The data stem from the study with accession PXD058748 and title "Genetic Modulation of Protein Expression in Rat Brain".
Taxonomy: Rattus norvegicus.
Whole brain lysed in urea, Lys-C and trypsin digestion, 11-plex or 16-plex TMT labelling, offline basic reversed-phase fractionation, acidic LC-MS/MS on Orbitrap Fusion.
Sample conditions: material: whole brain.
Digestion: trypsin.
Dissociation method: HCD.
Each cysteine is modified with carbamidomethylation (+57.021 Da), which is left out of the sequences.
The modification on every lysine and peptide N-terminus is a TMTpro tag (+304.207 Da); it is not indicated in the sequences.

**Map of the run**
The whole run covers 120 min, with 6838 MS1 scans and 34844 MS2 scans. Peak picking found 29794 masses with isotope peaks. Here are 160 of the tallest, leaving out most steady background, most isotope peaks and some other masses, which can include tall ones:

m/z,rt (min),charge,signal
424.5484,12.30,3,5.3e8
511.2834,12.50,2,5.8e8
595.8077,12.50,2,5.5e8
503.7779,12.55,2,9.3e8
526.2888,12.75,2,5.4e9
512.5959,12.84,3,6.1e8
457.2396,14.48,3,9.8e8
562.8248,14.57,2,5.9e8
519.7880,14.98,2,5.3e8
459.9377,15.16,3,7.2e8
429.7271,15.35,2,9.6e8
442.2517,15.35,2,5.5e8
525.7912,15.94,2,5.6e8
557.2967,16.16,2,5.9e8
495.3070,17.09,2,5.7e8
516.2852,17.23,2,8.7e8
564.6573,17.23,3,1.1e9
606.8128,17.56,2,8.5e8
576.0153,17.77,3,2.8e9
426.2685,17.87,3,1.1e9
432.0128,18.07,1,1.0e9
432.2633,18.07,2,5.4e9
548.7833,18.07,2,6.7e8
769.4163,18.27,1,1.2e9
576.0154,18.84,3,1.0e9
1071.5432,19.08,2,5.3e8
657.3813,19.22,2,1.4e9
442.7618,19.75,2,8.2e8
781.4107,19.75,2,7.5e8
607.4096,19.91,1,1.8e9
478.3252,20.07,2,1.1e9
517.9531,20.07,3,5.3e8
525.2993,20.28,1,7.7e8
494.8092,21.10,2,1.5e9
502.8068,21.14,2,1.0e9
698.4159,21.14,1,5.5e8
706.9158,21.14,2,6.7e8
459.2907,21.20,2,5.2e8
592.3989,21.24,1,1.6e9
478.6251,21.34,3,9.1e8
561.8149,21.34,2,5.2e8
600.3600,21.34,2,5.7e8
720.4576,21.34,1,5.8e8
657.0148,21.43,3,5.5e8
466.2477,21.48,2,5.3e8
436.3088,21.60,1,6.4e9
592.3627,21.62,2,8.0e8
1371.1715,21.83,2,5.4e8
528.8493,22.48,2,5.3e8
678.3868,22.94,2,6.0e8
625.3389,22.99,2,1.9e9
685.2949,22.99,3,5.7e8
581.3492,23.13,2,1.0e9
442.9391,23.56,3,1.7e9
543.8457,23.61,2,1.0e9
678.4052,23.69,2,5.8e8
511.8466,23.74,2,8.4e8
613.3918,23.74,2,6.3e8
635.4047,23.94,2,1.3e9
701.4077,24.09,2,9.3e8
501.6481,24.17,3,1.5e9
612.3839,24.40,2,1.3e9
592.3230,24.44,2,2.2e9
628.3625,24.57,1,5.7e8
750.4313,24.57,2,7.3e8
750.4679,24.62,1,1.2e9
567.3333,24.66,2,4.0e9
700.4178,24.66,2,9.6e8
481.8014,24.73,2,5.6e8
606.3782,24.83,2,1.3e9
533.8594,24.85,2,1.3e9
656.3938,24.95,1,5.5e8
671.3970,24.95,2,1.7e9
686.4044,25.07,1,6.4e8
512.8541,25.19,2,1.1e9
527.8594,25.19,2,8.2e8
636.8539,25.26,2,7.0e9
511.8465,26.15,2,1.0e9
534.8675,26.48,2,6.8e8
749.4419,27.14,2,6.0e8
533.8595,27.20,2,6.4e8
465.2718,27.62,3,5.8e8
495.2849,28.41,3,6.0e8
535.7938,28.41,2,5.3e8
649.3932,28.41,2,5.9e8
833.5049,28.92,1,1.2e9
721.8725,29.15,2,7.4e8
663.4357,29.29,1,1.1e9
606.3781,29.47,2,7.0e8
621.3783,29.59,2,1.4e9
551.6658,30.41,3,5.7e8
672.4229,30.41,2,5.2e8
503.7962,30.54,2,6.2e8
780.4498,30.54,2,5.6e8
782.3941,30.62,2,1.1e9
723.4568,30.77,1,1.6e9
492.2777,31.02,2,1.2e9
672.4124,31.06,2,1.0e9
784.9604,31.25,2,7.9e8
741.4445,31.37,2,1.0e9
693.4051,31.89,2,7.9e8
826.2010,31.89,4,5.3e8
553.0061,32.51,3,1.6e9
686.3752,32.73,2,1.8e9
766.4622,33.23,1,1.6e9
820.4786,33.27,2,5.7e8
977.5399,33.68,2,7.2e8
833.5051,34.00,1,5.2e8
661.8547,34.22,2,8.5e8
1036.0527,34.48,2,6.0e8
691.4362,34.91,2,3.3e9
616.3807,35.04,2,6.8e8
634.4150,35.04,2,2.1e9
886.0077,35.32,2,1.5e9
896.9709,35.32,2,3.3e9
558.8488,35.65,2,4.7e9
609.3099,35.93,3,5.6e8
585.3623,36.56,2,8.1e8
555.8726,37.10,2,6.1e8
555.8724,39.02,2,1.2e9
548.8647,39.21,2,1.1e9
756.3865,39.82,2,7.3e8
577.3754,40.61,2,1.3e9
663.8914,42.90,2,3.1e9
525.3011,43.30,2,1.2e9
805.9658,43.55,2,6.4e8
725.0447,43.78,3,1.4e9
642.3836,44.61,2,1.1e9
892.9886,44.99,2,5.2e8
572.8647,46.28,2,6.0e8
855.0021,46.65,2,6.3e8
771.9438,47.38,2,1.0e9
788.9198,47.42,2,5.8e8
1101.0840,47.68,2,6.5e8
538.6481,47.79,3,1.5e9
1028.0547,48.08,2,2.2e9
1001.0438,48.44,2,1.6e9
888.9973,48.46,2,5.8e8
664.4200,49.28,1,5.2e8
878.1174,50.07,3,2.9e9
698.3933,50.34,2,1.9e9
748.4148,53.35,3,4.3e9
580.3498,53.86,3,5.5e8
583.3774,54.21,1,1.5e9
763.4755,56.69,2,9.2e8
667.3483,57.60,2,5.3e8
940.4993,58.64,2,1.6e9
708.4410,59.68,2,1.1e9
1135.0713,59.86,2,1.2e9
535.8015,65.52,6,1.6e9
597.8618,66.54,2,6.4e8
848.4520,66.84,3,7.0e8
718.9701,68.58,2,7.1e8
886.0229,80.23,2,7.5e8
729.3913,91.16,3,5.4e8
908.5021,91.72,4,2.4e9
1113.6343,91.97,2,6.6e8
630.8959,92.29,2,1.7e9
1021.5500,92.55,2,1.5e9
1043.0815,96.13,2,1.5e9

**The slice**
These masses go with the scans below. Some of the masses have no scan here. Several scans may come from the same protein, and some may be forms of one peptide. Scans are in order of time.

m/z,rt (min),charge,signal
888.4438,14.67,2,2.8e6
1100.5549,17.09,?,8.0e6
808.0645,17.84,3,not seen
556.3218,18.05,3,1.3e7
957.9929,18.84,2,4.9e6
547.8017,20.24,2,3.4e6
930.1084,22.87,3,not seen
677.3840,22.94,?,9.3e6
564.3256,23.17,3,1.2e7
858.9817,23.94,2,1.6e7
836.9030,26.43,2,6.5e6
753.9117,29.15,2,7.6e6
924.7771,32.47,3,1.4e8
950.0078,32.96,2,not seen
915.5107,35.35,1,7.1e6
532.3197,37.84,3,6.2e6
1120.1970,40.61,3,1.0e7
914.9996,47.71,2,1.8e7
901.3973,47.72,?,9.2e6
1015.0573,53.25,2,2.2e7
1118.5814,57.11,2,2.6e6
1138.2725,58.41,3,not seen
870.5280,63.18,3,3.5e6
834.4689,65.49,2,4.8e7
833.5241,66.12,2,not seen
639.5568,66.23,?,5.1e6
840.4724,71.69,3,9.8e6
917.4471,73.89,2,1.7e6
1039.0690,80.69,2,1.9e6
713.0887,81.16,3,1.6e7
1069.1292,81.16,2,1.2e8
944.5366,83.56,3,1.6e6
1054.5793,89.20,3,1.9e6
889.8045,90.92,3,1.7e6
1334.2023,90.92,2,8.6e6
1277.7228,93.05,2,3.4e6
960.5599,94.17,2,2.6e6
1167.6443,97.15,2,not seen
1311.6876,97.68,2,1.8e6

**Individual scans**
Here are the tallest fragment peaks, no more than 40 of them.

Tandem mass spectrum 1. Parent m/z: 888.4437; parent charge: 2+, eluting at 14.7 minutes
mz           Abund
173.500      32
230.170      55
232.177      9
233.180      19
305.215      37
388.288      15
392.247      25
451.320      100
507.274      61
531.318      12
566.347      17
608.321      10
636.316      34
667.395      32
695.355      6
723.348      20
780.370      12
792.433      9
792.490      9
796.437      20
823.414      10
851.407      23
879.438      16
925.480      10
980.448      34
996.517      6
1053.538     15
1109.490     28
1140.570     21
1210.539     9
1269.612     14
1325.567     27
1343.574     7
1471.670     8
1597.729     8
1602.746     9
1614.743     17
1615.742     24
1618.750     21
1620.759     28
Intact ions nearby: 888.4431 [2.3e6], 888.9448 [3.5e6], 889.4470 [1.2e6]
Peak assignments: 451.320 y1 +K, 566.347 y2 +D, 667.395 y3 +T, 796.437 y4 +E, 925.480 y5 +E, 996.517 y6 +A, 1053.538 y7 +G, 1140.570 y8 +S, 1269.612 y9 +E, 392.247 b1 +S, 507.274 b2 +D, 636.316 b3 +E, 723.348 b4 +S, 780.370 b5 +G, 851.407 b6 +A, 980.448 b7 +E, 1109.490 b8 +E, 1210.539 b9 +T, 1325.567 b10 +D, 608.321 a3, 695.355 a4, 823.414 a6, 879.438 parent-H2O++, 305.215 cleaved tag
Interpretation: SDESGAEETDK
ID confidence: confident
From: THO complex subunit 2 (Thoc2, A0A0G2K8V3)

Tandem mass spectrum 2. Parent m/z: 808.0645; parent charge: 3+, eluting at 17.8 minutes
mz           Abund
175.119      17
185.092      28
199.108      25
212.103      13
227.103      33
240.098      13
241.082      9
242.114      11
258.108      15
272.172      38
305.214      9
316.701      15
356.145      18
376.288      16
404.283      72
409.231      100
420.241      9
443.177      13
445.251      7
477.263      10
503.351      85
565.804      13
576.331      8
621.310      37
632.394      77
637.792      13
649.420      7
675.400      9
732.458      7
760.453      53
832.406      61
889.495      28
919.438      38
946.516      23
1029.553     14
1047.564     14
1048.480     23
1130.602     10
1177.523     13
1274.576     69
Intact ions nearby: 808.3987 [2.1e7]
Peak assignments: 175.119 y1 +R, 272.172 y2 +P, 409.231 y3 +H, 621.310 y5 +PD, 832.406 y7 +PN, 919.438 y8 +S, 1048.480 y9 +E, 1177.523 y10 +E, 1274.576 y11 +P, 637.792 y11++, 404.283 b1 +V, 503.351 b2 +V, 632.394 b3 +E, 760.453 b4 +Q, 889.495 b5 +E, 946.516 b6 +G, 1047.564 b7 +T, 1029.553 b7-H2O, 1130.602 b8-H2O, 376.288 a1, 732.458 a4, 185.092 SP internal, 199.108 TP internal, 212.103 PN internal, 227.103 PE internal, 240.098 EQ-H2O internal, 258.108 EQ internal, 356.145 PEE internal, 443.177 PEES internal, 305.214 cleaved tag
Interpretation: VVEQEGTTPEESPNPDHPR
ID confidence: confident
From: Inter alpha-trypsin inhibitor, heavy chain 4 (Itih4, F7EYF5)

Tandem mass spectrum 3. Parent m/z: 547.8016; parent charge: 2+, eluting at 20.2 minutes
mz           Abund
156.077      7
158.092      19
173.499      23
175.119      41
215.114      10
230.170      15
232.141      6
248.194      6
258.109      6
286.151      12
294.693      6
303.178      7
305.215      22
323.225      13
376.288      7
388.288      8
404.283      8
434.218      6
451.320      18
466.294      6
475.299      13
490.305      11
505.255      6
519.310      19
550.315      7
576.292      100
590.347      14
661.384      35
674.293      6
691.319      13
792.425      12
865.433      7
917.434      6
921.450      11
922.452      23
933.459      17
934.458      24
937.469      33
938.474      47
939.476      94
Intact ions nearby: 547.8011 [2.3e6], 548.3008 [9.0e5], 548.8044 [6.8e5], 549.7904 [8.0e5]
Peak assignments: 175.119 y1 +R, 232.141 y2 +G, 303.178 y3 +A, 434.218 y4 +M, 505.255 y5 +A, 576.292 y6 +A, 691.319 y7 +D, 404.283 b1 +V, 519.310 b2 +D, 590.347 b3 +A, 661.384 b4 +A, 792.425 b5 +M, 158.092 y1-NH3, 215.114 y2-NH3, 286.151 y3-NH3, 674.293 y7-NH3, 376.288 a1, 258.109 DAA internal, 305.215 cleaved tag
Interpretation: VDAAMAGR
ID confidence: confident
From: Aa1018 (Vtn, Q7TQ11)

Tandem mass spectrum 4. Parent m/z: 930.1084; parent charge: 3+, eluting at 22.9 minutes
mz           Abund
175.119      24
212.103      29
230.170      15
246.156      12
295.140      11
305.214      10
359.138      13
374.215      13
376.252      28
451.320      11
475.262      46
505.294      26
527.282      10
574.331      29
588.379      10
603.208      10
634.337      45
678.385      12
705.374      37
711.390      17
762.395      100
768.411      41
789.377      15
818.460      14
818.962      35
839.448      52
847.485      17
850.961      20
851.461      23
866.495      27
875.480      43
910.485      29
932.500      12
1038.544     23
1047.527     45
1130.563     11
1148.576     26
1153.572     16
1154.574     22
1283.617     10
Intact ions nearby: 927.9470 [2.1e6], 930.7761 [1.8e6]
Peak assignments: 175.119 y1 +R, 246.156 y2 +A, 374.215 y3 +Q, 475.262 y4 +T, 574.331 y5 +V, 711.390 y6 +H, 768.411 y7 +G, 839.448 y8 +A, 910.485 y9 +A, 1038.544 y10 +Q, 1153.572 y11 +D, 376.252 b1 +A, 505.294 b2 +E, 634.337 b3 +E, 705.374 b4 +A, 762.395 b5 +G, 875.480 b6 +I, 932.500 b7 +G, 1047.527 b8 +D, 1148.576 b9 +T, 1130.563 b9-H2O, 847.485 a6, 212.103 PN internal, 359.138 PNM[Oxidation] internal, 603.208 PNM[Oxidation]ED internal, 305.214 cleaved tag, 1154.574 y11 iso1
Interpretation: AEEAGIGDTPNM[Oxidation]EDQAAGHVTQAR
ID confidence: confident
From: a variant or close relative of Microtubule-associated protein tau (Mapt, P19332)

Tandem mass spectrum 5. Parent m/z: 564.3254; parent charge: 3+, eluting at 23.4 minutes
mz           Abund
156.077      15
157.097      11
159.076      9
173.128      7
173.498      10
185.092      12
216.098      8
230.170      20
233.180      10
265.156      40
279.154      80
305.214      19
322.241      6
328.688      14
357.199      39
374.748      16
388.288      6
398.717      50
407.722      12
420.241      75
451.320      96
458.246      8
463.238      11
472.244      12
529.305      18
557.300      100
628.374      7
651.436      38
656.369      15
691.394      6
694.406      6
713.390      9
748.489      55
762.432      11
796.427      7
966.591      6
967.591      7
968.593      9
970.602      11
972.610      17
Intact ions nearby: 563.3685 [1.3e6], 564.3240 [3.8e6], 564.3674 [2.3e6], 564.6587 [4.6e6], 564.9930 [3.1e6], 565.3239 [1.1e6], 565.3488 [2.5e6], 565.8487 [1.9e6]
Peak assignments: 451.320 y1 +K, 651.436 y3 +SI, 748.489 y4 +P, 374.748 y4++, 420.241 b1 +D, 557.300 b2 +H, 279.154 b2++, 656.369 b3 +V, 328.688 b3++, 713.390 b4 +G, 357.199 b4++, 407.722 b5++ +T, 472.244 b6++ +E, 796.427 b5-H2O, 398.717 b5-H2O++, 463.238 b6-H2O++, 529.305 a2, 628.374 a3, 157.097 VG internal, 159.076 GT internal, 185.092 PS internal, 305.214 cleaved tag
Interpretation: DHVGTEPSIK
ID confidence: confident
From: Dolichyl-diphosphooligosaccharide--protein glycosyltransferase subunit 2 (Rpn2, P25235)

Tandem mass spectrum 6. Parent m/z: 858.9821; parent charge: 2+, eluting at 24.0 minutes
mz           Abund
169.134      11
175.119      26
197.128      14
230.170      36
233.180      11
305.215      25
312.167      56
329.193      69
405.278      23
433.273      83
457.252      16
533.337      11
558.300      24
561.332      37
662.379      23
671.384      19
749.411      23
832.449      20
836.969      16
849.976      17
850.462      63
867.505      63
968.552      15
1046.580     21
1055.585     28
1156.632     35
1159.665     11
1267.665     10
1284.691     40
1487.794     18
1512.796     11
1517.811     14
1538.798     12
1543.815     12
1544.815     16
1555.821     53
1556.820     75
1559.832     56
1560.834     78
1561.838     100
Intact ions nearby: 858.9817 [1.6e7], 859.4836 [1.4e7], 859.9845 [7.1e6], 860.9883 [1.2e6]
Peak assignments: 175.119 y1 +R, 329.193 y3 +PG, 457.252 y4 +Q, 558.300 y5 +T, 671.384 y6 +L, 867.505 y8 +PV, 968.552 y9 +T, 1055.585 y10 +S, 1156.632 y11 +T, 1284.691 y12 +Q, 433.273 b1 +Q, 561.332 b2 +Q, 662.379 b3 +T, 749.411 b4 +S, 850.462 b5 +T, 1046.580 b7 +PV, 1159.665 b8 +L, 312.167 y3-NH3, 1267.665 y12-NH3, 832.449 b5-H2O, 405.278 a1, 533.337 a2, 849.976 parent-H2O++, 169.134 PV-CO internal, 197.128 PV internal, 305.215 cleaved tag
Interpretation: QQTSTPVLTQPGR
ID confidence: confident
From: Rho GTPase-activating protein 21 (Arhgap21, A0A8I6GDA1)

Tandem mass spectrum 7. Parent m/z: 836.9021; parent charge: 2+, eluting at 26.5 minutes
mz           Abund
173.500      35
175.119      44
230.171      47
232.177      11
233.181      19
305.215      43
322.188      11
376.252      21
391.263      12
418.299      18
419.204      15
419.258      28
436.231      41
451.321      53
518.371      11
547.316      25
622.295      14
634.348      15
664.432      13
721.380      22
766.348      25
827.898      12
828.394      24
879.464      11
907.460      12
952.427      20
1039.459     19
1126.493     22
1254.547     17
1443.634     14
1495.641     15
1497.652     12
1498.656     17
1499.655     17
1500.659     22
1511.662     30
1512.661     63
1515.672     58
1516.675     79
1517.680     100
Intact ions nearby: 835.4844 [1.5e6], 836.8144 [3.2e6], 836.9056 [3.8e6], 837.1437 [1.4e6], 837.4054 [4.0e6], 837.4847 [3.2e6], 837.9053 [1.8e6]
Peak assignments: 175.119 y1 +R, 322.188 y2 +F, 436.231 y3 +N, 622.295 y5 +GE, 766.348 y7 +GS, 952.427 y8 +W, 1039.459 y9 +S, 1126.493 y10 +S, 1254.547 y11 +Q, 419.258 b1 +N, 547.316 b2 +Q, 634.348 b3 +S, 721.380 b4 +S, 907.460 b5 +W, 419.204 y3-NH3, 391.263 a1, 879.464 a5, 827.898 parent-H2O++, 828.394 parent-NH3++, 305.215 cleaved tag
Interpretation: NQSSWGSGENFR
ID confidence: confident
From: Lamin B2 (Lmnb2, A0ABK0L756)

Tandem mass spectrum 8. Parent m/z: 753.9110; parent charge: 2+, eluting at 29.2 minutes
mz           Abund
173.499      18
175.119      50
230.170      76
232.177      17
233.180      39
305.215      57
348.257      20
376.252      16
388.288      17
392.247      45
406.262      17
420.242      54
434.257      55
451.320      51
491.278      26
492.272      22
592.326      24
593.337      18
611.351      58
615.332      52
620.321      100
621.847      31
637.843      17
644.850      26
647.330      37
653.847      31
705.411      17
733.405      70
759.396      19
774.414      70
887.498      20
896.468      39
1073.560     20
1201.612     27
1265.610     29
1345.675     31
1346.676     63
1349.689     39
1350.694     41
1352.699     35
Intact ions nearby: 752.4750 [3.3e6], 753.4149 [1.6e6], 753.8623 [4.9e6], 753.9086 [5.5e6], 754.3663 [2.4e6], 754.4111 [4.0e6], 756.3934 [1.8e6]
Peak assignments: 451.320 y1 +K, 611.351 y2 +C, 774.414 y3 +Y, 887.498 y4 +I, 1073.560 y6 +GE, 434.257 b1 +E, 491.278 b2 +G, 620.321 b3 +E, 733.405 b4 +I, 896.468 b5 +Y, 593.337 y2-H2O, 406.262 a1, 592.326 a3, 705.411 a4, 305.215 cleaved tag
Interpretation: EGEIYCK
ID confidence: confident
From: Cysteine and glycine-rich protein 2 (Csrp2, Q62908)

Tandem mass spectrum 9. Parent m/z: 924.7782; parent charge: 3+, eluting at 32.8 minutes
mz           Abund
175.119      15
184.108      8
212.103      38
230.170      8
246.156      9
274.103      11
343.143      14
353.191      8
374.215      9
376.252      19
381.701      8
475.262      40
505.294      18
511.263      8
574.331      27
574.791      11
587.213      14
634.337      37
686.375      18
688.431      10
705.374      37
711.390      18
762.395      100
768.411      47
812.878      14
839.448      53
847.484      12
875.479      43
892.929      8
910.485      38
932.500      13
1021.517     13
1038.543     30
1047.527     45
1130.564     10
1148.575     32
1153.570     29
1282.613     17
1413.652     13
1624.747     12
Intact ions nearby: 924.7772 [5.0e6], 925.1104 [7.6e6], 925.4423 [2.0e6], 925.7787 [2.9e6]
Compared with scan 4, this peptide measures about 15.99 Da lighter. The peaks in common include that scan's y4, y5, y6, y7, y8, y9, y10 and y11.
Peak assignments: 175.119 y1 +R, 246.156 y2 +A, 374.215 y3 +Q, 475.262 y4 +T, 574.331 y5 +V, 711.390 y6 +H, 768.411 y7 +G, 839.448 y8 +A, 910.485 y9 +A, 1038.543 y10 +Q, 1153.570 y11 +D, 1282.613 y12 +E, 1413.652 y13 +M, 1624.747 y15 +PN, 812.878 y15++, 376.252 b1 +A, 505.294 b2 +E, 634.337 b3 +E, 705.374 b4 +A, 762.395 b5 +G, 875.479 b6 +I, 932.500 b7 +G, 1047.527 b8 +D, 1148.575 b9 +T, 1021.517 y10-NH3, 511.263 y10-NH3++, 1130.564 b9-H2O, 847.484 a6, 184.108 PN-CO internal, 212.103 PN internal, 274.103 GDT internal, 343.143 PNM internal, 587.213 PNMED internal
Interpretation: AEEAGIGDTPNMEDQAAGHVTQAR
ID confidence: confident
From: a variant or close relative of Microtubule-associated protein tau (Mapt, P19332)

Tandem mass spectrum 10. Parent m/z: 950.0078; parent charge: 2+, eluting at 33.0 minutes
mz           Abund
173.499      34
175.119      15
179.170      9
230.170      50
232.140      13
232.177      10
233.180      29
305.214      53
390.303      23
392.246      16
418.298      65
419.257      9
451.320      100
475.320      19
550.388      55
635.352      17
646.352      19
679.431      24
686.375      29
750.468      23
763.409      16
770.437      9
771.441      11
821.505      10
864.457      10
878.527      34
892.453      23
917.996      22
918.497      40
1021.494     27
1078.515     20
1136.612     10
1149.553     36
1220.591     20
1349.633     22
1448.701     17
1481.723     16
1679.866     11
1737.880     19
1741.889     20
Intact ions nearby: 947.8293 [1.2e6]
Peak assignments: 451.320 y1 +K, 550.388 y2 +V, 679.431 y3 +E, 750.468 y4 +A, 821.505 y5 +A, 878.527 y6 +G, 1136.612 y8 +EE, 1481.723 y11 +GCQ, 418.298 b1 +L, 475.320 b2 +G, 635.352 b3 +C, 763.409 b4 +Q, 892.453 b5 +E, 1021.494 b6 +E, 1078.515 b7 +G, 1149.553 b8 +A, 1220.591 b9 +A, 1349.633 b10 +E, 1448.701 b11 +V, 390.303 a1, 864.457 a5, 305.214 cleaved tag
Interpretation: LGCQEEGAAEVK
ID confidence: confident
From: G protein-coupled receptor kinase 5 (Grk5, Q62833)

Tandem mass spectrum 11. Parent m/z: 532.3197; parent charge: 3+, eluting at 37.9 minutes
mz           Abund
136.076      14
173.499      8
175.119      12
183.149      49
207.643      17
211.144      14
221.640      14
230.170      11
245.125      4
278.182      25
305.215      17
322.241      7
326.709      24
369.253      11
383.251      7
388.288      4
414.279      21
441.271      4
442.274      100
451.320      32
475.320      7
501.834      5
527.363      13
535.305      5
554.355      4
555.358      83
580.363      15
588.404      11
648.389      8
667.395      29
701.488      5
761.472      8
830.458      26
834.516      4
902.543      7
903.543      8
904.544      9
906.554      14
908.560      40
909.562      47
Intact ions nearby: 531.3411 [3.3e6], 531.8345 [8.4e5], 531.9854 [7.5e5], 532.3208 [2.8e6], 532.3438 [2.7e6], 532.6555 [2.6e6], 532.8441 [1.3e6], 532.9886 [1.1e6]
Peak assignments: 451.320 y1 +K, 580.363 y2 +E, 667.395 y3 +S, 830.458 y4 +Y, 442.274 b1 +H, 221.640 b1++, 555.358 b2 +L, 278.182 b2++, 326.709 b3++ +P, 383.251 b4++ +I, 414.279 a1, 527.363 a2, 183.149 LP-CO internal, 211.144 LP internal, 136.076 immonium Y, 305.215 cleaved tag
Interpretation: HLPIYSEK
ID confidence: confident
From: Myosin-10 (Myh11, A0A8I6A8G7)

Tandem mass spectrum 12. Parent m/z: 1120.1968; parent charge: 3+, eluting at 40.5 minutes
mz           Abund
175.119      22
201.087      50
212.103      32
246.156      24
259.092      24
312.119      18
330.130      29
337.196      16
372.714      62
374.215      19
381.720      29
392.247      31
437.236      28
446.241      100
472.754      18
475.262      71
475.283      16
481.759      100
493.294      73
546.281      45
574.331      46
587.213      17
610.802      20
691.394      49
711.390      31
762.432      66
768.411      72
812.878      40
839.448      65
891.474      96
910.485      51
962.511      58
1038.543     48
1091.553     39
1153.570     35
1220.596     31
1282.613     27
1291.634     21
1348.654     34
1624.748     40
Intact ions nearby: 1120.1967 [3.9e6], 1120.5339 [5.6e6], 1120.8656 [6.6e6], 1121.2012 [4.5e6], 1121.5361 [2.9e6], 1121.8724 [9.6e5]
Against scan 9, the neutral mass is about 586.26 Da heavier. Shared peaks include that scan's y7, y8, y9, y10, y11, y12, y15 and y15++. Shifted by that mass: that scan's b1 to 962.511 (b7 here), b2 to 1091.553 (b8 here), b3 to 1220.596 (b9 here), b4 to 1291.634 (b10 here), b5 to 1348.654 (b11 here).
Peak assignments: 175.119 y1 +R, 246.156 y2 +A, 374.215 y3 +Q, 475.262 y4 +T, 574.331 y5 +V, 711.390 y6 +H, 768.411 y7 +G, 839.448 y8 +A, 910.485 y9 +A, 1038.543 y10 +Q, 1153.570 y11 +D, 1282.613 y12 +E, 1624.748 y15 +PNM, 812.878 y15++, 392.247 b1 +S, 493.294 b2 +T, 691.394 b4 +PT, 762.432 b5 +A, 891.474 b6 +E, 962.511 b7 +A, 1091.553 b8 +E, 1220.596 b9 +E, 1291.634 b10 +A, 1348.654 b11 +G, 475.283 b2-H2O, 201.087 AE internal, 212.103 PN internal, 259.092 EE internal, 312.119 EAE-H2O internal, 330.130 EAE internal, 587.213 PNMED internal
Interpretation: STPTAEAEEAGIGDTPNMEDQAAGHVTQAR
ID confidence: confident
From: a variant or close relative of Microtubule-associated protein tau (Mapt, P19332)

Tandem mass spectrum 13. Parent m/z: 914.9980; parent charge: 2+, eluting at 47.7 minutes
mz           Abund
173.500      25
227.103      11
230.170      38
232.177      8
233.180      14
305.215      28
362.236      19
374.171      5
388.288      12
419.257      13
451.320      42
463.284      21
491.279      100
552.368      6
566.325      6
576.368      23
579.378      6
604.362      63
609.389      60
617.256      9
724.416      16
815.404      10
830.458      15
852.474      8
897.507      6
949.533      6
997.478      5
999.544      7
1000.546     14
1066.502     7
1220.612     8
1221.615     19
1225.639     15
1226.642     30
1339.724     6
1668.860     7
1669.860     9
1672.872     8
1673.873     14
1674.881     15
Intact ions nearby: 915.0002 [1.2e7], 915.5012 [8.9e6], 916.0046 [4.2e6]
Peak assignments: 451.320 y1 +K, 552.368 y2 +T, 609.389 y3 +G, 724.416 y4 +D, 852.474 y5 +Q, 999.544 y6 +F, 1225.639 y8 +PE, 362.236 b1 +G, 491.279 b2 +E, 604.362 b3 +L, 830.458 b5 +PE, 1220.612 b8 +FQD, 463.284 a2, 576.368 a3, 227.103 PE internal, 374.171 PEF internal, 617.256 PEFQD internal, 305.215 cleaved tag
Interpretation: GELPEFQDGTK
ID confidence: confident
From: AH receptor-interacting protein (Aip, Q5FWY5)

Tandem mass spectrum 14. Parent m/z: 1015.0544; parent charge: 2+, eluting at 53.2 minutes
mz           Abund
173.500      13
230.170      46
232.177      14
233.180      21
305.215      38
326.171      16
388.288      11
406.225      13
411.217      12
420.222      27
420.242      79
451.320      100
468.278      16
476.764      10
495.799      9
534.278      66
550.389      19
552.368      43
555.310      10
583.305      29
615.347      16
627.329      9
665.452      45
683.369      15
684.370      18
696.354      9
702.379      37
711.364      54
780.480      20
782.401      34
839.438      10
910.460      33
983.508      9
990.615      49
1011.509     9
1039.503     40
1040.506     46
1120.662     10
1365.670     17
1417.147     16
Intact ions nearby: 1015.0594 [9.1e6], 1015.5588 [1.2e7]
Peak assignments: 451.320 y1 +K, 552.368 y2 +T, 665.452 y3 +L, 780.480 y4 +D, 990.615 y6 +PL, 420.242 b1 +D, 583.305 b2 +Y, 711.364 b3 +Q, 782.401 b4 +A, 910.460 b5 +Q, 1039.503 b6 +E, 555.310 a2, 683.369 a3, 1011.509 a6, 326.171 PLD internal, 305.215 cleaved tag, 1040.506 b6 iso1
Interpretation: DYQAQEPLDLTK
ID confidence: confident
From: Cordon-bleu WH2 repeat protein-like 1 (Cobll1, A0ABK0LX00)

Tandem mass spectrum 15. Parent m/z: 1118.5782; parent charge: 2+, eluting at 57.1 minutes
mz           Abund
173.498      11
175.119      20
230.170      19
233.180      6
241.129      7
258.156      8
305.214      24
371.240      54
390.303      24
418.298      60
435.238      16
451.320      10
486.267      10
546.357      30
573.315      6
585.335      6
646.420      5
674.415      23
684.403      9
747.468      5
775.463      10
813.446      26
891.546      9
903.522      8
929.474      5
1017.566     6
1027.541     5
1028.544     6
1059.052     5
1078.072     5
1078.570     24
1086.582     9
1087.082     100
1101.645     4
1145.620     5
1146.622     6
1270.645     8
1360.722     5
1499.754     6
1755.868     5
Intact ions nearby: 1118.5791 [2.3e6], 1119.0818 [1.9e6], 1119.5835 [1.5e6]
Peak assignments: 175.119 y1 +R, 435.238 y3 +IM[Oxidation], 418.298 b1 +L, 546.357 b2 +Q, 674.415 b3 +Q, 775.463 b4 +T, 903.522 b5 +Q, 1017.566 b6 +N, 1145.620 b7 +Q, 258.156 y2-CH4SO, 371.240 y3-CH4SO, 486.267 y4-CH4SO, 585.335 y5-CH4SO, 684.403 y6-CH4SO, 813.446 y7-CH4SO, 1027.541 y9-CH4SO, 390.303 a1, 646.420 a3, 747.468 a4, 1086.582 parent-CH4SO++, 305.214 cleaved tag, 1028.544 y9-CH4SO iso1, 1146.622 b7 iso1
Interpretation: LQQTQNQVDEVVDIM[Oxidation]R
ID confidence: confident
From: Vesicle-associated membrane protein 3 (Vamp3, P63025)

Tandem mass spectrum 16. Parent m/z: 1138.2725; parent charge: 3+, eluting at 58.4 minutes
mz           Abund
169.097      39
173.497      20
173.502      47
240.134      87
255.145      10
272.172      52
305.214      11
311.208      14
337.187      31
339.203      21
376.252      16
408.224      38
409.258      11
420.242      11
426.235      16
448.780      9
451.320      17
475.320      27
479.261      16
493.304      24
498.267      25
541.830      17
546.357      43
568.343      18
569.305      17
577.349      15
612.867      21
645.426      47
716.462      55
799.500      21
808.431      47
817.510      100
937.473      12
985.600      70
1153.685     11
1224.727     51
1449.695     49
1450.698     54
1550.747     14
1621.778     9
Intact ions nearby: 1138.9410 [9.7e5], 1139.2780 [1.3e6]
Peak assignments: 272.172 y2 +PR, 498.267 y4 +PE, 569.305 y5 +A, 808.431 y8 +PAA, 937.473 y9 +E, 1449.695 y14, 1550.747 y15 +T, 1621.778 y16 +A, 376.252 b1 +A, 475.320 b2 +V, 546.357 b3 +A, 645.426 b4 +V, 716.462 b5 +A, 817.510 b6 +T, 985.600 b8 +PA, 1153.685 b10 +PA, 1224.727 b11 +A, 255.145 y2-NH3, 799.500 b6-H2O, 169.097 PA internal, 240.134 APA internal, 337.187 PAPA internal, 339.203 PAAV internal, 408.224 PAPAA internal, 426.235 PAAVS internal, 479.261 PAAPAA internal, 305.214 cleaved tag, 1450.698 y14 iso1
Interpretation: AVAVATPAPAAPAAVSAAATPSAQEEPAAAPEPR
ID confidence: confident
From: Serine and arginine repetitive matrix 1 (Srrm1, F7FND9)

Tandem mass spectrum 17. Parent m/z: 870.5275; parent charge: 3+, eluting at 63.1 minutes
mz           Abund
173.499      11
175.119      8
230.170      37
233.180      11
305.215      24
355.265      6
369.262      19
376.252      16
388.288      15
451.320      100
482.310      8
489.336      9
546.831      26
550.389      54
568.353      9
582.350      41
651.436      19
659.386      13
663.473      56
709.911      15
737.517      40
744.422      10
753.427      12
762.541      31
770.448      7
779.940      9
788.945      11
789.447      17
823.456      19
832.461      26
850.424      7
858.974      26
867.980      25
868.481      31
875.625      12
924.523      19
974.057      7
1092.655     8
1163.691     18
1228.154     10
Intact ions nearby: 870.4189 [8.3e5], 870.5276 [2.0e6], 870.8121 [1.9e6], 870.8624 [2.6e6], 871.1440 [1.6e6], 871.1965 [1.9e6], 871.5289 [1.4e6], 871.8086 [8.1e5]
Peak assignments: 451.320 y1 +K, 550.389 y2 +V, 663.473 y3 +L, 762.541 y4 +V, 875.625 y5 +L, 737.517 b1 +K, 369.262 b1++, 482.310 b3++ +PE, 1092.655 b4 +E, 546.831 b4++, 1163.691 b5 +A, 582.350 b5++, 659.386 b7++ +PG, 709.911 b8++ +T, 753.427 b9++ +S, 788.945 b10++ +A, 832.461 b11++ +S, 867.980 b12++ +A, 924.523 b13++ +L, 974.057 b14++ +V, 744.422 b9-H2O++, 779.940 b10-H2O++, 823.456 b11-H2O++, 858.974 b12-H2O++, 305.215 cleaved tag, 789.447 b10++ iso1, 868.481 b12++ iso1
Interpretation: KPEEAPGTSASALVLVK
ID confidence: confident
From: Serine/threonine-protein kinase LMTK2 (Lmtk2, D3ZBH5)

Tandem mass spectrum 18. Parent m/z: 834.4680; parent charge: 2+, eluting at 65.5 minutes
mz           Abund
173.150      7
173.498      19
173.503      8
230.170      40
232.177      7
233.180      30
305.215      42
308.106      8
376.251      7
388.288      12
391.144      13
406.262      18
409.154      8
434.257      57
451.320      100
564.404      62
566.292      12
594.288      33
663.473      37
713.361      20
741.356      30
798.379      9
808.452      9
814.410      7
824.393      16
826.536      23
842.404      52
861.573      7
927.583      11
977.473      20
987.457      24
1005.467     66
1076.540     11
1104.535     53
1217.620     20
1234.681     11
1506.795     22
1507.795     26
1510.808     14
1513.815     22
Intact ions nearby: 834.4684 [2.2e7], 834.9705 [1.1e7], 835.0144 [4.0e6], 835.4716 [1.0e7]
Peak assignments: 451.320 y1 +K, 564.404 y2 +L, 663.473 y3 +V, 826.536 y4 +Y, 927.583 y5 +T, 1234.681 y7 +CF, 434.257 b1 +E, 594.288 b2 +C, 741.356 b3 +F, 842.404 b4 +T, 1005.467 b5 +Y, 1104.535 b6 +V, 1217.620 b7 +L, 824.393 b4-H2O, 987.457 b5-H2O, 406.262 a1, 566.292 a2, 713.361 a3, 814.410 a4, 977.473 a5, 1076.540 a6, 308.106 CF internal, 391.144 CFT-H2O internal, 409.154 CFT internal, 305.215 cleaved tag
Interpretation: ECFTYVLK
ID confidence: confident
From: Xaa-Pro aminopeptidase 1 (Xpnpep1, O54975)

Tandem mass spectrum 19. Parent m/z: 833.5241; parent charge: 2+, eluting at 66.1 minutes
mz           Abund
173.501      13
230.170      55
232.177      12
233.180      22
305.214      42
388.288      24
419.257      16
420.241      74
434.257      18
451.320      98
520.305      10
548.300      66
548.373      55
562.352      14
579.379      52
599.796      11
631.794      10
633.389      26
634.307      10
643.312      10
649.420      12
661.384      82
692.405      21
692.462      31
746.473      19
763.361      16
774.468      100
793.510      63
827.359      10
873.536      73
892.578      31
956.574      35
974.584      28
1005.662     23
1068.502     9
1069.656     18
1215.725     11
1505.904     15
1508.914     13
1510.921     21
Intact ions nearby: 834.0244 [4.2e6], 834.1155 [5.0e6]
Peak assignments: 451.320 y1 +K, 579.379 y2 +Q, 692.462 y3 +I, 793.510 y4 +T, 892.578 y5 +V, 1005.662 y6 +L, 420.241 b1 +D, 548.300 b2 +Q, 661.384 b3 +L, 774.468 b4 +L, 873.536 b5 +V, 974.584 b6 +T, 1215.725 b8 +IQ, 562.352 y2-NH3, 956.574 b6-H2O, 1069.656 b7-H2O, 520.305 a2, 633.389 a3, 746.473 a4, 305.214 cleaved tag
Interpretation: DQLLVTIQK
ID confidence: confident
From: Transient receptor potential cation channel subfamily M member 3 (Trpm3, A0A8I6ALW5)

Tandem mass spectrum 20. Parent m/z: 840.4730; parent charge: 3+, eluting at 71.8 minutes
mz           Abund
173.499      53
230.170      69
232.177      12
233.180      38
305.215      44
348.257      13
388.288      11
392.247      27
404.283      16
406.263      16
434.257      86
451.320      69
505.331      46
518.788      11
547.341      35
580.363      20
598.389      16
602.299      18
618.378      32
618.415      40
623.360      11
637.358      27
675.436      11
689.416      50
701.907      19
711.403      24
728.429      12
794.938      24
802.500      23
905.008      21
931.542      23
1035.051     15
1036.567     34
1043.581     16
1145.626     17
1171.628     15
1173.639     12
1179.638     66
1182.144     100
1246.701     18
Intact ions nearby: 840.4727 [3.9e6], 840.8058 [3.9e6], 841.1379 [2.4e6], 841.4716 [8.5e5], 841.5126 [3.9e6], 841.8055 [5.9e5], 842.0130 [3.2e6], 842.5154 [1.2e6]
Peak assignments: 451.320 y1 +K, 580.363 y2 +E, 711.403 y3 +M, 1036.567 y6 +PVE, 518.788 y6++, 1246.701 y8 +PL, 701.907 y9++ +R, 794.938 y11++ +GE, 1043.581 y16++, 434.257 b1 +E, 547.341 b2 +I, 618.378 b3 +A, 689.416 b4 +A, 802.500 b5 +L, 931.542 b6 +E, 637.358 b9++ +GER, 905.008 b14++, 1035.051 b16++ +ME, 406.263 a1, 305.215 cleaved tag
Interpretation: EIAALEGERPLPVEMEK
ID confidence: confident
From: Hepatoma-derived growth factor (Hdgf, Q8VHK7)

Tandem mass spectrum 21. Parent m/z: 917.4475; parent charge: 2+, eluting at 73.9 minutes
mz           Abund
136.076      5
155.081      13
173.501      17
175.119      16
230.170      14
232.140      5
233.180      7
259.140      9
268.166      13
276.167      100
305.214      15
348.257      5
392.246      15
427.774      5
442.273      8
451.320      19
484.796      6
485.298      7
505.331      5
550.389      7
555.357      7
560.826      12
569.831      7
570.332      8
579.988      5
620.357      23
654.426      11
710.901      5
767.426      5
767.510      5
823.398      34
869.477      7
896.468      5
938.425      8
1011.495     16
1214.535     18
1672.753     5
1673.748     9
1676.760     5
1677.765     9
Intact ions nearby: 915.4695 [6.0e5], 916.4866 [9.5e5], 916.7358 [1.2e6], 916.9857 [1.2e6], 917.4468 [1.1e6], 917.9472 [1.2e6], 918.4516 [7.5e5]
Peak assignments: 175.119 y1 +R, 276.167 y2 +T, 823.398 y7, 938.425 y8 +D, 1214.535 y10 +FE, 392.246 b1 +S, 505.331 b2 +I, 620.357 b3 +D, 767.426 b4 +F, 896.468 b5 +E, 1011.495 b6 +D, 259.140 y2-NH3, 305.214 cleaved tag
Interpretation: SIDFEDLTSMDTR
ID confidence: confident
From: Transient receptor potential cation channel subfamily M member 3 (Trpm3, A0A8I6ALW5)

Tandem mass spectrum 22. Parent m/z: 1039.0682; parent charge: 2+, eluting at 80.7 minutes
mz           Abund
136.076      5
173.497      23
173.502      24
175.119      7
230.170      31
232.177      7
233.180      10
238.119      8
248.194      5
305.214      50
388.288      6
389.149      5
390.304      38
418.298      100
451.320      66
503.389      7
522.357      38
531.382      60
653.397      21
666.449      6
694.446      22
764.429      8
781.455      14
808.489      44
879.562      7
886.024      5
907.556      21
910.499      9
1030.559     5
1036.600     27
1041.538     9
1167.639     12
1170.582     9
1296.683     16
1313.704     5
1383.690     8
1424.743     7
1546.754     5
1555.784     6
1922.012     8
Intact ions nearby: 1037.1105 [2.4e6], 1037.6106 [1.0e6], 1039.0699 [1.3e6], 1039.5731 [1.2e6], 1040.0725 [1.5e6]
Peak assignments: 451.320 y1 +K, 522.357 y2 +A, 653.397 y3 +M, 781.455 y4 +Q, 910.499 y5 +E, 1041.538 y6 +M, 1170.582 y7 +E, 1383.690 y9 +NV, 1546.754 y10 +Y, 418.298 b1 +L, 531.382 b2 +L, 694.446 b3 +Y, 808.489 b4 +N, 907.556 b5 +V, 1036.600 b6 +E, 1167.639 b7 +M, 1296.683 b8 +E, 1424.743 b9 +Q, 1555.784 b10 +M, 764.429 y4-NH3, 390.304 a1, 503.389 a2, 666.449 a3, 879.562 a5, 1030.559 parent-NH3++, 389.149 MEQ internal, 136.076 immonium Y, 305.214 cleaved tag
Interpretation: LLYNVEMEQMAK
ID confidence: confident
From: Brefeldin A-inhibited guanine nucleotide-exchange protein 2 (Arfgef2, Q7TSU1)

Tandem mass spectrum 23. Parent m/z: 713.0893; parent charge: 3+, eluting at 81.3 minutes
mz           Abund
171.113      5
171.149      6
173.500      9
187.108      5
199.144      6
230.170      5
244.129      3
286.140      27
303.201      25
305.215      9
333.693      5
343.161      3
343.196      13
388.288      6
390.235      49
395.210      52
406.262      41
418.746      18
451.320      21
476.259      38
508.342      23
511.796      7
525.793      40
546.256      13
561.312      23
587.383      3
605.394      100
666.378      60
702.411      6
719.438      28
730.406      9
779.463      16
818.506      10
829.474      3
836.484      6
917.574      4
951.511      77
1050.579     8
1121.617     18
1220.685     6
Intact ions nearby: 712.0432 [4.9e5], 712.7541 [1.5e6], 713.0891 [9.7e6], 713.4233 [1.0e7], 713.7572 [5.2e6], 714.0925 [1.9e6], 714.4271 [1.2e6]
Peak assignments: 451.320 y1 +K, 508.342 y2 +G, 605.394 y3 +P, 303.201 y3++, 719.438 y4 +N, 818.506 y5 +V, 917.574 y6 +V, 406.262 b1 +T, 666.378 b3 +PY, 779.463 b4 +L, 836.484 b5 +G, 951.511 b6 +D, 1050.579 b7 +V, 1121.617 b8 +A, 1220.685 b9 +V, 587.383 y3-H2O, 702.411 y4-NH3, 171.113 LG internal, 171.149 VV-CO internal, 199.144 VV internal, 286.140 LGD internal, 343.161 GDVA internal, 546.256 PYLGD internal, 305.215 cleaved tag
Interpretation: TPYLGDVAVVVNPGK
ID confidence: confident
From: Dihydropyrimidinase-related protein 5 (Dpysl5, Q9JHU0)

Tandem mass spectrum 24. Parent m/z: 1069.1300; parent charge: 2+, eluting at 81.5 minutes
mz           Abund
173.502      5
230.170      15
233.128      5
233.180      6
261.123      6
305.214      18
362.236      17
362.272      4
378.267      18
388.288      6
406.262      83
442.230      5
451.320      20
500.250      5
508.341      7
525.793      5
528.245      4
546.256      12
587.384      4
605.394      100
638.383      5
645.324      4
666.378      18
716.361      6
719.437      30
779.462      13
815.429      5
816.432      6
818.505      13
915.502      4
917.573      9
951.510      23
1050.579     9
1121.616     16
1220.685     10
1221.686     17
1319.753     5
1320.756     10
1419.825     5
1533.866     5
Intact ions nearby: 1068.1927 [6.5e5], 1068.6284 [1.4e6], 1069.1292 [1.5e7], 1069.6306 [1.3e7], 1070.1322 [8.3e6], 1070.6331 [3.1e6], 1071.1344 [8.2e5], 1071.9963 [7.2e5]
The same neutral mass as scan 23, in a different charge state and at about the same time. Recurring here: that scan's b8, b9, y1, y2, y3, y4, y5 and y6.
Peak assignments: 451.320 y1 +K, 508.341 y2 +G, 605.394 y3 +P, 719.437 y4 +N, 818.505 y5 +V, 917.573 y6 +V, 406.262 b1 +T, 666.378 b3 +PY, 779.462 b4 +L, 951.510 b6 +GD, 1050.579 b7 +V, 1121.616 b8 +A, 1220.685 b9 +V, 1319.753 b10 +V, 587.384 y3-H2O, 378.267 a1, 638.383 a3, 233.128 PY-CO internal, 261.123 PY internal, 546.256 PYLGD internal, 645.324 PYLGDV internal, 305.214 cleaved tag
Interpretation: TPYLGDVAVVVNPGK
ID confidence: confident
From: Dihydropyrimidinase-related protein 5 (Dpysl5, Q9JHU0)

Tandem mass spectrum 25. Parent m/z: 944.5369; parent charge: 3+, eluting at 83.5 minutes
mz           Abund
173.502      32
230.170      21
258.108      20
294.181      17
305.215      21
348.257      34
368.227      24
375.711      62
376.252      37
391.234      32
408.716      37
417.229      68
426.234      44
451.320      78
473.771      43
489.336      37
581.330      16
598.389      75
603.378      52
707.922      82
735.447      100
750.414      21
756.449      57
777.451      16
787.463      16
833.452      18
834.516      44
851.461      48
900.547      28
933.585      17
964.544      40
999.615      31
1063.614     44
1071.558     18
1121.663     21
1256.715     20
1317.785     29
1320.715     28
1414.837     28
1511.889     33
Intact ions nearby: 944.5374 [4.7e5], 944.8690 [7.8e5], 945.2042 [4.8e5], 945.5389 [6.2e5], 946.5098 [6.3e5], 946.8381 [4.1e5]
Peak assignments: 451.320 y1 +K, 598.389 y2 +F, 735.447 y3 +H, 368.227 y3++, 834.516 y4 +V, 933.585 y5 +V, 1121.663 y7 +ST, 1317.785 y9 +PV, 1414.837 y10 +P, 707.922 y10++, 1511.889 y11 +P, 756.449 y11++, 376.252 b1 +A, 489.336 b2 +L, 603.378 b3 +N, 750.414 b4 +M[Oxidation], 851.461 b5 +T, 964.544 b6 +L, 1063.614 b7 +V, 1320.715 b9 +QE, 787.463 b5-CH4SO, 833.452 b5-H2O, 900.547 b6-CH4SO, 999.615 b7-CH4SO, 1256.715 b9-CH4SO, 348.257 a1, 258.108 QE internal, 294.181 PPV internal, 391.234 PPPV internal, 581.330 PPVSTV internal, 305.215 cleaved tag
Interpretation: ALNM[Oxidation]TLVQEPPPVSTVVHFK
ID confidence: confident
From: Tensin 3 (Tns3, A0A8I6A502)

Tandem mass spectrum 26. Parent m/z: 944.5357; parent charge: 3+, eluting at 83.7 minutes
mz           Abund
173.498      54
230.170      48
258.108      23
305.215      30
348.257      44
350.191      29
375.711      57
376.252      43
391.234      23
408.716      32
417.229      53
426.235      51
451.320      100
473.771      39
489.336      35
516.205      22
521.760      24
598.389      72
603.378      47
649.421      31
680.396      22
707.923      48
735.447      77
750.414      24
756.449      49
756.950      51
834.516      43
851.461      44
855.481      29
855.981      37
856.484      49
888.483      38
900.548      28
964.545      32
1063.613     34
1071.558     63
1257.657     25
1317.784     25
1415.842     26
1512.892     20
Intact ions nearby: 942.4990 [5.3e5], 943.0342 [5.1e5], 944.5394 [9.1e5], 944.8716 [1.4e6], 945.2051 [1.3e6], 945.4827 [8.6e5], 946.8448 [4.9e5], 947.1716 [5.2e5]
Same precursor as scan 25 and at about the same time. The peaks in common include that scan's b7, y1, y2, y3, y4, y9, y10++ and y11++.
Peak assignments: 451.320 y1 +K, 598.389 y2 +F, 735.447 y3 +H, 834.516 y4 +V, 1317.784 y9, 707.923 y10++ +P, 756.449 y11++ +P, 376.252 b1 +A, 489.336 b2 +L, 603.378 b3 +N, 750.414 b4 +M[Oxidation], 851.461 b5 +T, 964.545 b6 +L, 1063.613 b7 +V, 900.548 b6-CH4SO, 348.257 a1, 258.108 QE internal, 391.234 PPPV internal, 305.215 cleaved tag, 756.950 y11++ iso1
Interpretation: ALNM[Oxidation]TLVQEPPPVSTVVHFK
ID confidence: confident
From: Tensin 3 (Tns3, A0A8I6A502)

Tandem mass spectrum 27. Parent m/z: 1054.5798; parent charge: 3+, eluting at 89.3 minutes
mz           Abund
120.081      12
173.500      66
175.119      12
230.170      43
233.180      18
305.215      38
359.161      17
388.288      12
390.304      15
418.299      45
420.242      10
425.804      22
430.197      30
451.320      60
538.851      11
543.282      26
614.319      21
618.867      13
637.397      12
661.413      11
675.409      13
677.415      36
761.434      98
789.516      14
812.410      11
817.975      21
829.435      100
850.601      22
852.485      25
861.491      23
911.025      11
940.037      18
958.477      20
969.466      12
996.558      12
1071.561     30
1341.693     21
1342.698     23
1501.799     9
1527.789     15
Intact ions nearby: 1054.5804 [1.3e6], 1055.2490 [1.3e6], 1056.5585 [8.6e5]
Peak assignments: 175.119 y1 +R, 829.435 y9, 958.477 y10 +E, 1071.561 y11 +L, 1341.693 y14 +GNV, 1527.789 y16 +SV, 418.299 b1 +L, 850.601 b2 +K, 425.804 b2++, 538.851 b4++ +PE, 618.867 b5++ +C, 675.409 b6++ +L, 761.434 b8++ +GD, 817.975 b9++ +I, 861.491 b10++ +S, 911.025 b11++ +V, 996.558 b13++ +GN, 812.410 y9-NH3, 852.485 b10-H2O++, 390.304 a1, 305.215 cleaved tag, 1342.698 y14 iso1
Interpretation: LKPECLGDISVGNVLEPGAGAVMAR
ID confidence: confident
From: 3-ketoacyl-CoA thiolase A, peroxisomal (Acaa1a, P21775)

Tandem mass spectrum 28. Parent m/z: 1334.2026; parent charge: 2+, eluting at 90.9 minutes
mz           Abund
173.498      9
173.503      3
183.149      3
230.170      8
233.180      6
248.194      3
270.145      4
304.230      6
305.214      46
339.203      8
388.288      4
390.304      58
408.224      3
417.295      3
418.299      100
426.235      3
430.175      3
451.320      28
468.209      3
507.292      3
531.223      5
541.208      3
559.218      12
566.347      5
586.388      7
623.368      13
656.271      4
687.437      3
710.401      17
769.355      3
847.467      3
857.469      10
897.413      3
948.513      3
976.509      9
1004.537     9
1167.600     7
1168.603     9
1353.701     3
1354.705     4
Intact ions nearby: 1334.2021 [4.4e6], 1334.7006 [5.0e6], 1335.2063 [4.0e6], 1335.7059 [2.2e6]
Peak assignments: 451.320 y1 +K, 566.347 y2 +D, 623.368 y3 +G, 710.401 y4 +S, 857.469 y5 +F, 1004.537 y6 +F, 1167.600 y7 +Y, 1353.701 y9 +SV, 418.299 b1 +I, 586.388 b3 +PA, 687.437 b4 +T, 847.467 b5 +C, 976.509 b6 +E, 390.304 a1, 948.513 a6, 270.145 PAT internal, 339.203 PIQ internal, 426.235 PIQS internal, 430.175 PATC internal, 559.218 PATCE internal, 656.271 PATCEP internal, 305.214 cleaved tag, 1168.603 y7 iso1, 1354.705 y9 iso1
Interpretation: IPATCEPIQSVYFFSGDK
ID confidence: confident
From: Aa1018 (Vtn, Q7TQ11)

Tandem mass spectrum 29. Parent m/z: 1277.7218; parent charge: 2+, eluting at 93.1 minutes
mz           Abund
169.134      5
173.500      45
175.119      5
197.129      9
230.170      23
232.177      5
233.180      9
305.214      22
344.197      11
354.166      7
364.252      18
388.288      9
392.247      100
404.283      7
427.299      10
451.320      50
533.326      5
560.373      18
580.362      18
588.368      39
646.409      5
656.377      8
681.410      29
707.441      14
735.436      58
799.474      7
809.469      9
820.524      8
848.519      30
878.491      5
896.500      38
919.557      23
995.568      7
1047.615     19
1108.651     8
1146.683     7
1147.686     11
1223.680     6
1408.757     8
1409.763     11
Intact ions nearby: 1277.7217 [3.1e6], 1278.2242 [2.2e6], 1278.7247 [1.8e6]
Peak assignments: 451.320 y1 +K, 580.362 y2 +E, 681.410 y3 +T, 809.469 y4 +Q, 896.500 y5 +S, 995.568 y6 +V, 1108.651 y7 +L, 1223.680 y8 +D, 1408.757 y10 +GQ, 392.247 b1 +S, 588.368 b3 +PV, 735.436 b4 +F, 848.519 b5 +I, 919.557 b6 +A, 1047.615 b7 +Q, 1146.683 b8 +V, 878.491 y5-H2O, 364.252 a1, 560.373 a3, 707.441 a4, 820.524 a5, 169.134 PV-CO internal, 197.129 PV internal, 344.197 PVF internal, 656.377 PVFIAQ internal, 305.214 cleaved tag, 1409.763 y10 iso1
Interpretation: SPVFIAQVGQDLVSQTEK
ID confidence: confident
From: G protein-coupled receptor kinase 5 (Grk5, Q62833)

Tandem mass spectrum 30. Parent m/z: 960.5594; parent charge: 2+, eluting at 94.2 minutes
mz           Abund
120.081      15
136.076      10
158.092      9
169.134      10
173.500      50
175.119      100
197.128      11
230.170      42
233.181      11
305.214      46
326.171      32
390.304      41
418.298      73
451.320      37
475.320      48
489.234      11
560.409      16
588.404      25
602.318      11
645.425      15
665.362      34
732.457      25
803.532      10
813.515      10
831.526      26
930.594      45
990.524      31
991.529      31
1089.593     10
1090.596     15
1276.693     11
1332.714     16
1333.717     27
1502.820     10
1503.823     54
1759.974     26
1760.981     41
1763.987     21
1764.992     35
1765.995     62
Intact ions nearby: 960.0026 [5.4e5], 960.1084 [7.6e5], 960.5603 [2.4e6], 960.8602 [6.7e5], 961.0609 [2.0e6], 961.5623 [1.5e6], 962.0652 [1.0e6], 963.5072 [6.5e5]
Peak assignments: 175.119 y1 +R, 665.362 y5, 990.524 y8 +PVE, 1089.593 y9 +V, 1332.714 y12 +GSV, 1502.820 y14 +GL, 418.298 b1 +L, 475.320 b2 +G, 588.404 b3 +L, 645.425 b4 +G, 732.457 b5 +S, 831.526 b6 +V, 930.594 b7 +V, 158.092 y1-NH3, 813.515 b6-H2O, 390.304 a1, 560.409 a3, 803.532 a6, 169.134 VP-CO internal, 197.128 VP internal, 326.171 PVE internal, 489.234 PVEY internal, 602.318 PVEYL internal, 136.076 immonium Y, 305.214 cleaved tag, 991.529 y8 iso1
Interpretation: LGLGSVVPVEYLVDR
ID confidence: confident
From: Lysine-specific demethylase (Kdm3b, A0A8I5ZXX2)

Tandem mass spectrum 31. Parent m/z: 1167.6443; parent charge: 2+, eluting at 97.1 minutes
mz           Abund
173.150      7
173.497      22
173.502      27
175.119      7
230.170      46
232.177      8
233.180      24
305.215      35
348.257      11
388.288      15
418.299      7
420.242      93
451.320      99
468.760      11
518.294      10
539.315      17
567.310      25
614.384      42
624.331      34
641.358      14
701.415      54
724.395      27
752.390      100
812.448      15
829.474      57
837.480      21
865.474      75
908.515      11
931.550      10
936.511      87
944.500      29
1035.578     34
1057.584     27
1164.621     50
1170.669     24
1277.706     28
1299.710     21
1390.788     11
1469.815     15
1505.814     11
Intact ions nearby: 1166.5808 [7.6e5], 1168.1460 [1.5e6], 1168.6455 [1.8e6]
Peak assignments: 451.320 y1 +K, 614.384 y2 +Y, 701.415 y3 +S, 829.474 y4 +Q, 944.500 y5 +D, 1057.584 y6 +L, 1170.669 y7 +L, 1299.710 y8 +E, 1469.815 y10 +AV, 420.242 b1 +D, 567.310 b2 +F, 624.331 b3 +G, 752.390 b4 +Q, 865.474 b5 +L, 936.511 b6 +A, 1035.578 b7 +V, 1164.621 b8 +E, 1277.706 b9 +L, 1390.788 b10 +L, 1505.814 b11 +D, 812.448 y4-NH3, 641.358 y8-H2O++, 539.315 a2, 724.395 a4, 837.480 a5, 908.515 a6, 305.215 cleaved tag
Interpretation: DFGQLAVELLDQSYK
ID confidence: confident
From: Transient receptor potential cation channel subfamily M member 3 (Trpm3, A0A8I6ALW5)

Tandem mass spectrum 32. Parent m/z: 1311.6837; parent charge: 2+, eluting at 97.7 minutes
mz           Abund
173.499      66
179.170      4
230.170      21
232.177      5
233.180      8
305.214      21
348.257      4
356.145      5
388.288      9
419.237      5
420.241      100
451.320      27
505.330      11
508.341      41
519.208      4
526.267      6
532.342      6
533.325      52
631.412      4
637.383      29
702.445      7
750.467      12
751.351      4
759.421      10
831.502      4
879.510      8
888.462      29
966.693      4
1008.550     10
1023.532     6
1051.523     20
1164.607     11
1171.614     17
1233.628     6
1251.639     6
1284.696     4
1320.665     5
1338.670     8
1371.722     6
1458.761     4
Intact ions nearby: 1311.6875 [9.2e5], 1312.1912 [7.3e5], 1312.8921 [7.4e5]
Peak assignments: 451.320 y1 +K, 508.341 y2 +G, 637.383 y3 +E, 750.467 y4 +I, 879.510 y5 +E, 1008.550 y6 +E, 1171.614 y7 +Y, 1284.696 y8 +I, 1371.722 y9 +S, 1458.761 y10 +S, 420.241 b1 +D, 533.325 b2 +L, 759.421 b4 +PE, 888.462 b5 +E, 1051.523 b6 +Y, 1164.607 b7 +L, 1251.639 b8 +S, 1338.670 b9 +S, 1233.628 b8-H2O, 1320.665 b9-H2O, 505.330 a2, 1023.532 a6, 356.145 PEE internal, 519.208 PEEY internal, 305.214 cleaved tag
Interpretation: DLPEEYLSSIYEEIEGK
ID confidence: confident
From: Brefeldin A-inhibited guanine nucleotide-exchange protein 2 (Arfgef2, Q7TSU1)

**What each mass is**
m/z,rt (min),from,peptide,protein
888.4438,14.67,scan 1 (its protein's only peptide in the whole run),SDESGAEETDK,Thoc2 (rests on one peptide)
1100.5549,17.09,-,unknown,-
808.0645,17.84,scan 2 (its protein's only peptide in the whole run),VVEQEGTTPEESPNPDHPR,Itih4 (rests on one peptide)
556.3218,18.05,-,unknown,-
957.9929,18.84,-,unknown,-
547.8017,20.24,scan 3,VDAAMAGR,Vtn
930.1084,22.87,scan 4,AEEAGIGDTPNM[Oxidation]EDQAAGHVTQAR,a variant or close relative of Mapt
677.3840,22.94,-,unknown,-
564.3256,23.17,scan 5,DHVGTEPSIK,Rpn2
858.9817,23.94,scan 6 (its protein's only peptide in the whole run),QQTSTPVLTQPGR,Arhgap21 (rests on one peptide)
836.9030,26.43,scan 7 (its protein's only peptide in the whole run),NQSSWGSGENFR,Lmnb2 (rests on one peptide)
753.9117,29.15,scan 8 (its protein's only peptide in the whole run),EGEIYCK,Csrp2 (rests on one peptide)
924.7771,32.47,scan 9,AEEAGIGDTPNMEDQAAGHVTQAR,a variant or close relative of Mapt
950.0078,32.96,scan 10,LGCQEEGAAEVK,Grk5
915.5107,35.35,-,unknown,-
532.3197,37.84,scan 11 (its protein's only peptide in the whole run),HLPIYSEK,Myh11 (rests on one peptide)
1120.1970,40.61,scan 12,STPTAEAEEAGIGDTPNMEDQAAGHVTQAR,a variant or close relative of Mapt
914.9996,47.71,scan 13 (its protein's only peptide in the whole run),GELPEFQDGTK,Aip (rests on one peptide)
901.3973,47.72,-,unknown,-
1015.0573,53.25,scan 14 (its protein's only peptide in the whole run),DYQAQEPLDLTK,Cobll1 (rests on one peptide)
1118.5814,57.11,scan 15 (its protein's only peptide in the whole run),LQQTQNQVDEVVDIM[Oxidation]R,Vamp3 (rests on one peptide)
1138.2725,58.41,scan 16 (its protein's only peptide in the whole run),AVAVATPAPAAPAAVSAAATPSAQEEPAAAPEPR,Srrm1 (rests on one peptide)
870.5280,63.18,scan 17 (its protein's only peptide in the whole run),KPEEAPGTSASALVLVK,Lmtk2 (rests on one peptide)
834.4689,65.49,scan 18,ECFTYVLK,Xpnpep1
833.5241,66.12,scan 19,DQLLVTIQK,Trpm3
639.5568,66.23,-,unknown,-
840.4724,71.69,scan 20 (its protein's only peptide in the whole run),EIAALEGERPLPVEMEK,Hdgf (rests on one peptide)
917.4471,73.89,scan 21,SIDFEDLTSMDTR,Trpm3
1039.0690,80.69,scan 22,LLYNVEMEQMAK,Arfgef2
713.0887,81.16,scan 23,TPYLGDVAVVVNPGK,Dpysl5
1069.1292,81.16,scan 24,TPYLGDVAVVVNPGK,Dpysl5
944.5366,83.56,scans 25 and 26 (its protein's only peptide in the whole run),ALNM[Oxidation]TLVQEPPPVSTVVHFK,Tns3 (rests on one peptide)
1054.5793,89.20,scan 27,LKPECLGDISVGNVLEPGAGAVMAR,Acaa1a
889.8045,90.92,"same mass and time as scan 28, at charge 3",IPATCEPIQSVYFFSGDK,Vtn
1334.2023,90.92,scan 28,IPATCEPIQSVYFFSGDK,Vtn
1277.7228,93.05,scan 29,SPVFIAQVGQDLVSQTEK,Grk5
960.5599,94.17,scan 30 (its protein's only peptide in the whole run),LGLGSVVPVEYLVDR,Kdm3b (rests on one peptide)
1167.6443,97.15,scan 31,DFGQLAVELLDQSYK,Trpm3
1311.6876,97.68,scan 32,DLPEEYLSSIYEEIEGK,Arfgef2

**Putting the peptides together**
- Scans 3 and 28: 2 peptides of Aa1018 (Vtn, Q7TQ11). These scans cover residues 356-363 and 439-456 of its 490 residues.
- Scans 4, 9 and 12: 2 peptides of Microtubule-associated protein tau (Mapt, P19332) or of its close relatives.
- Scans 10 and 29: 2 peptides of G protein-coupled receptor kinase 5 (Grk5, Q62833). These scans cover residues 114-131 and 432-443 of its 590 residues.
- Scans 19, 21 and 31: 3 peptides of Transient receptor potential cation channel subfamily M member 3 (Trpm3, A0A8I6ALW5). These scans cover residues 416-424, 736-750 and 1495-1507 of its 1744 residues.
- Scans 22 and 32: 2 peptides of Brefeldin A-inhibited guanine nucleotide-exchange protein 2 (Arfgef2, Q7TSU1). These scans cover residues 816-832 and 861-872 of its 1791 residues.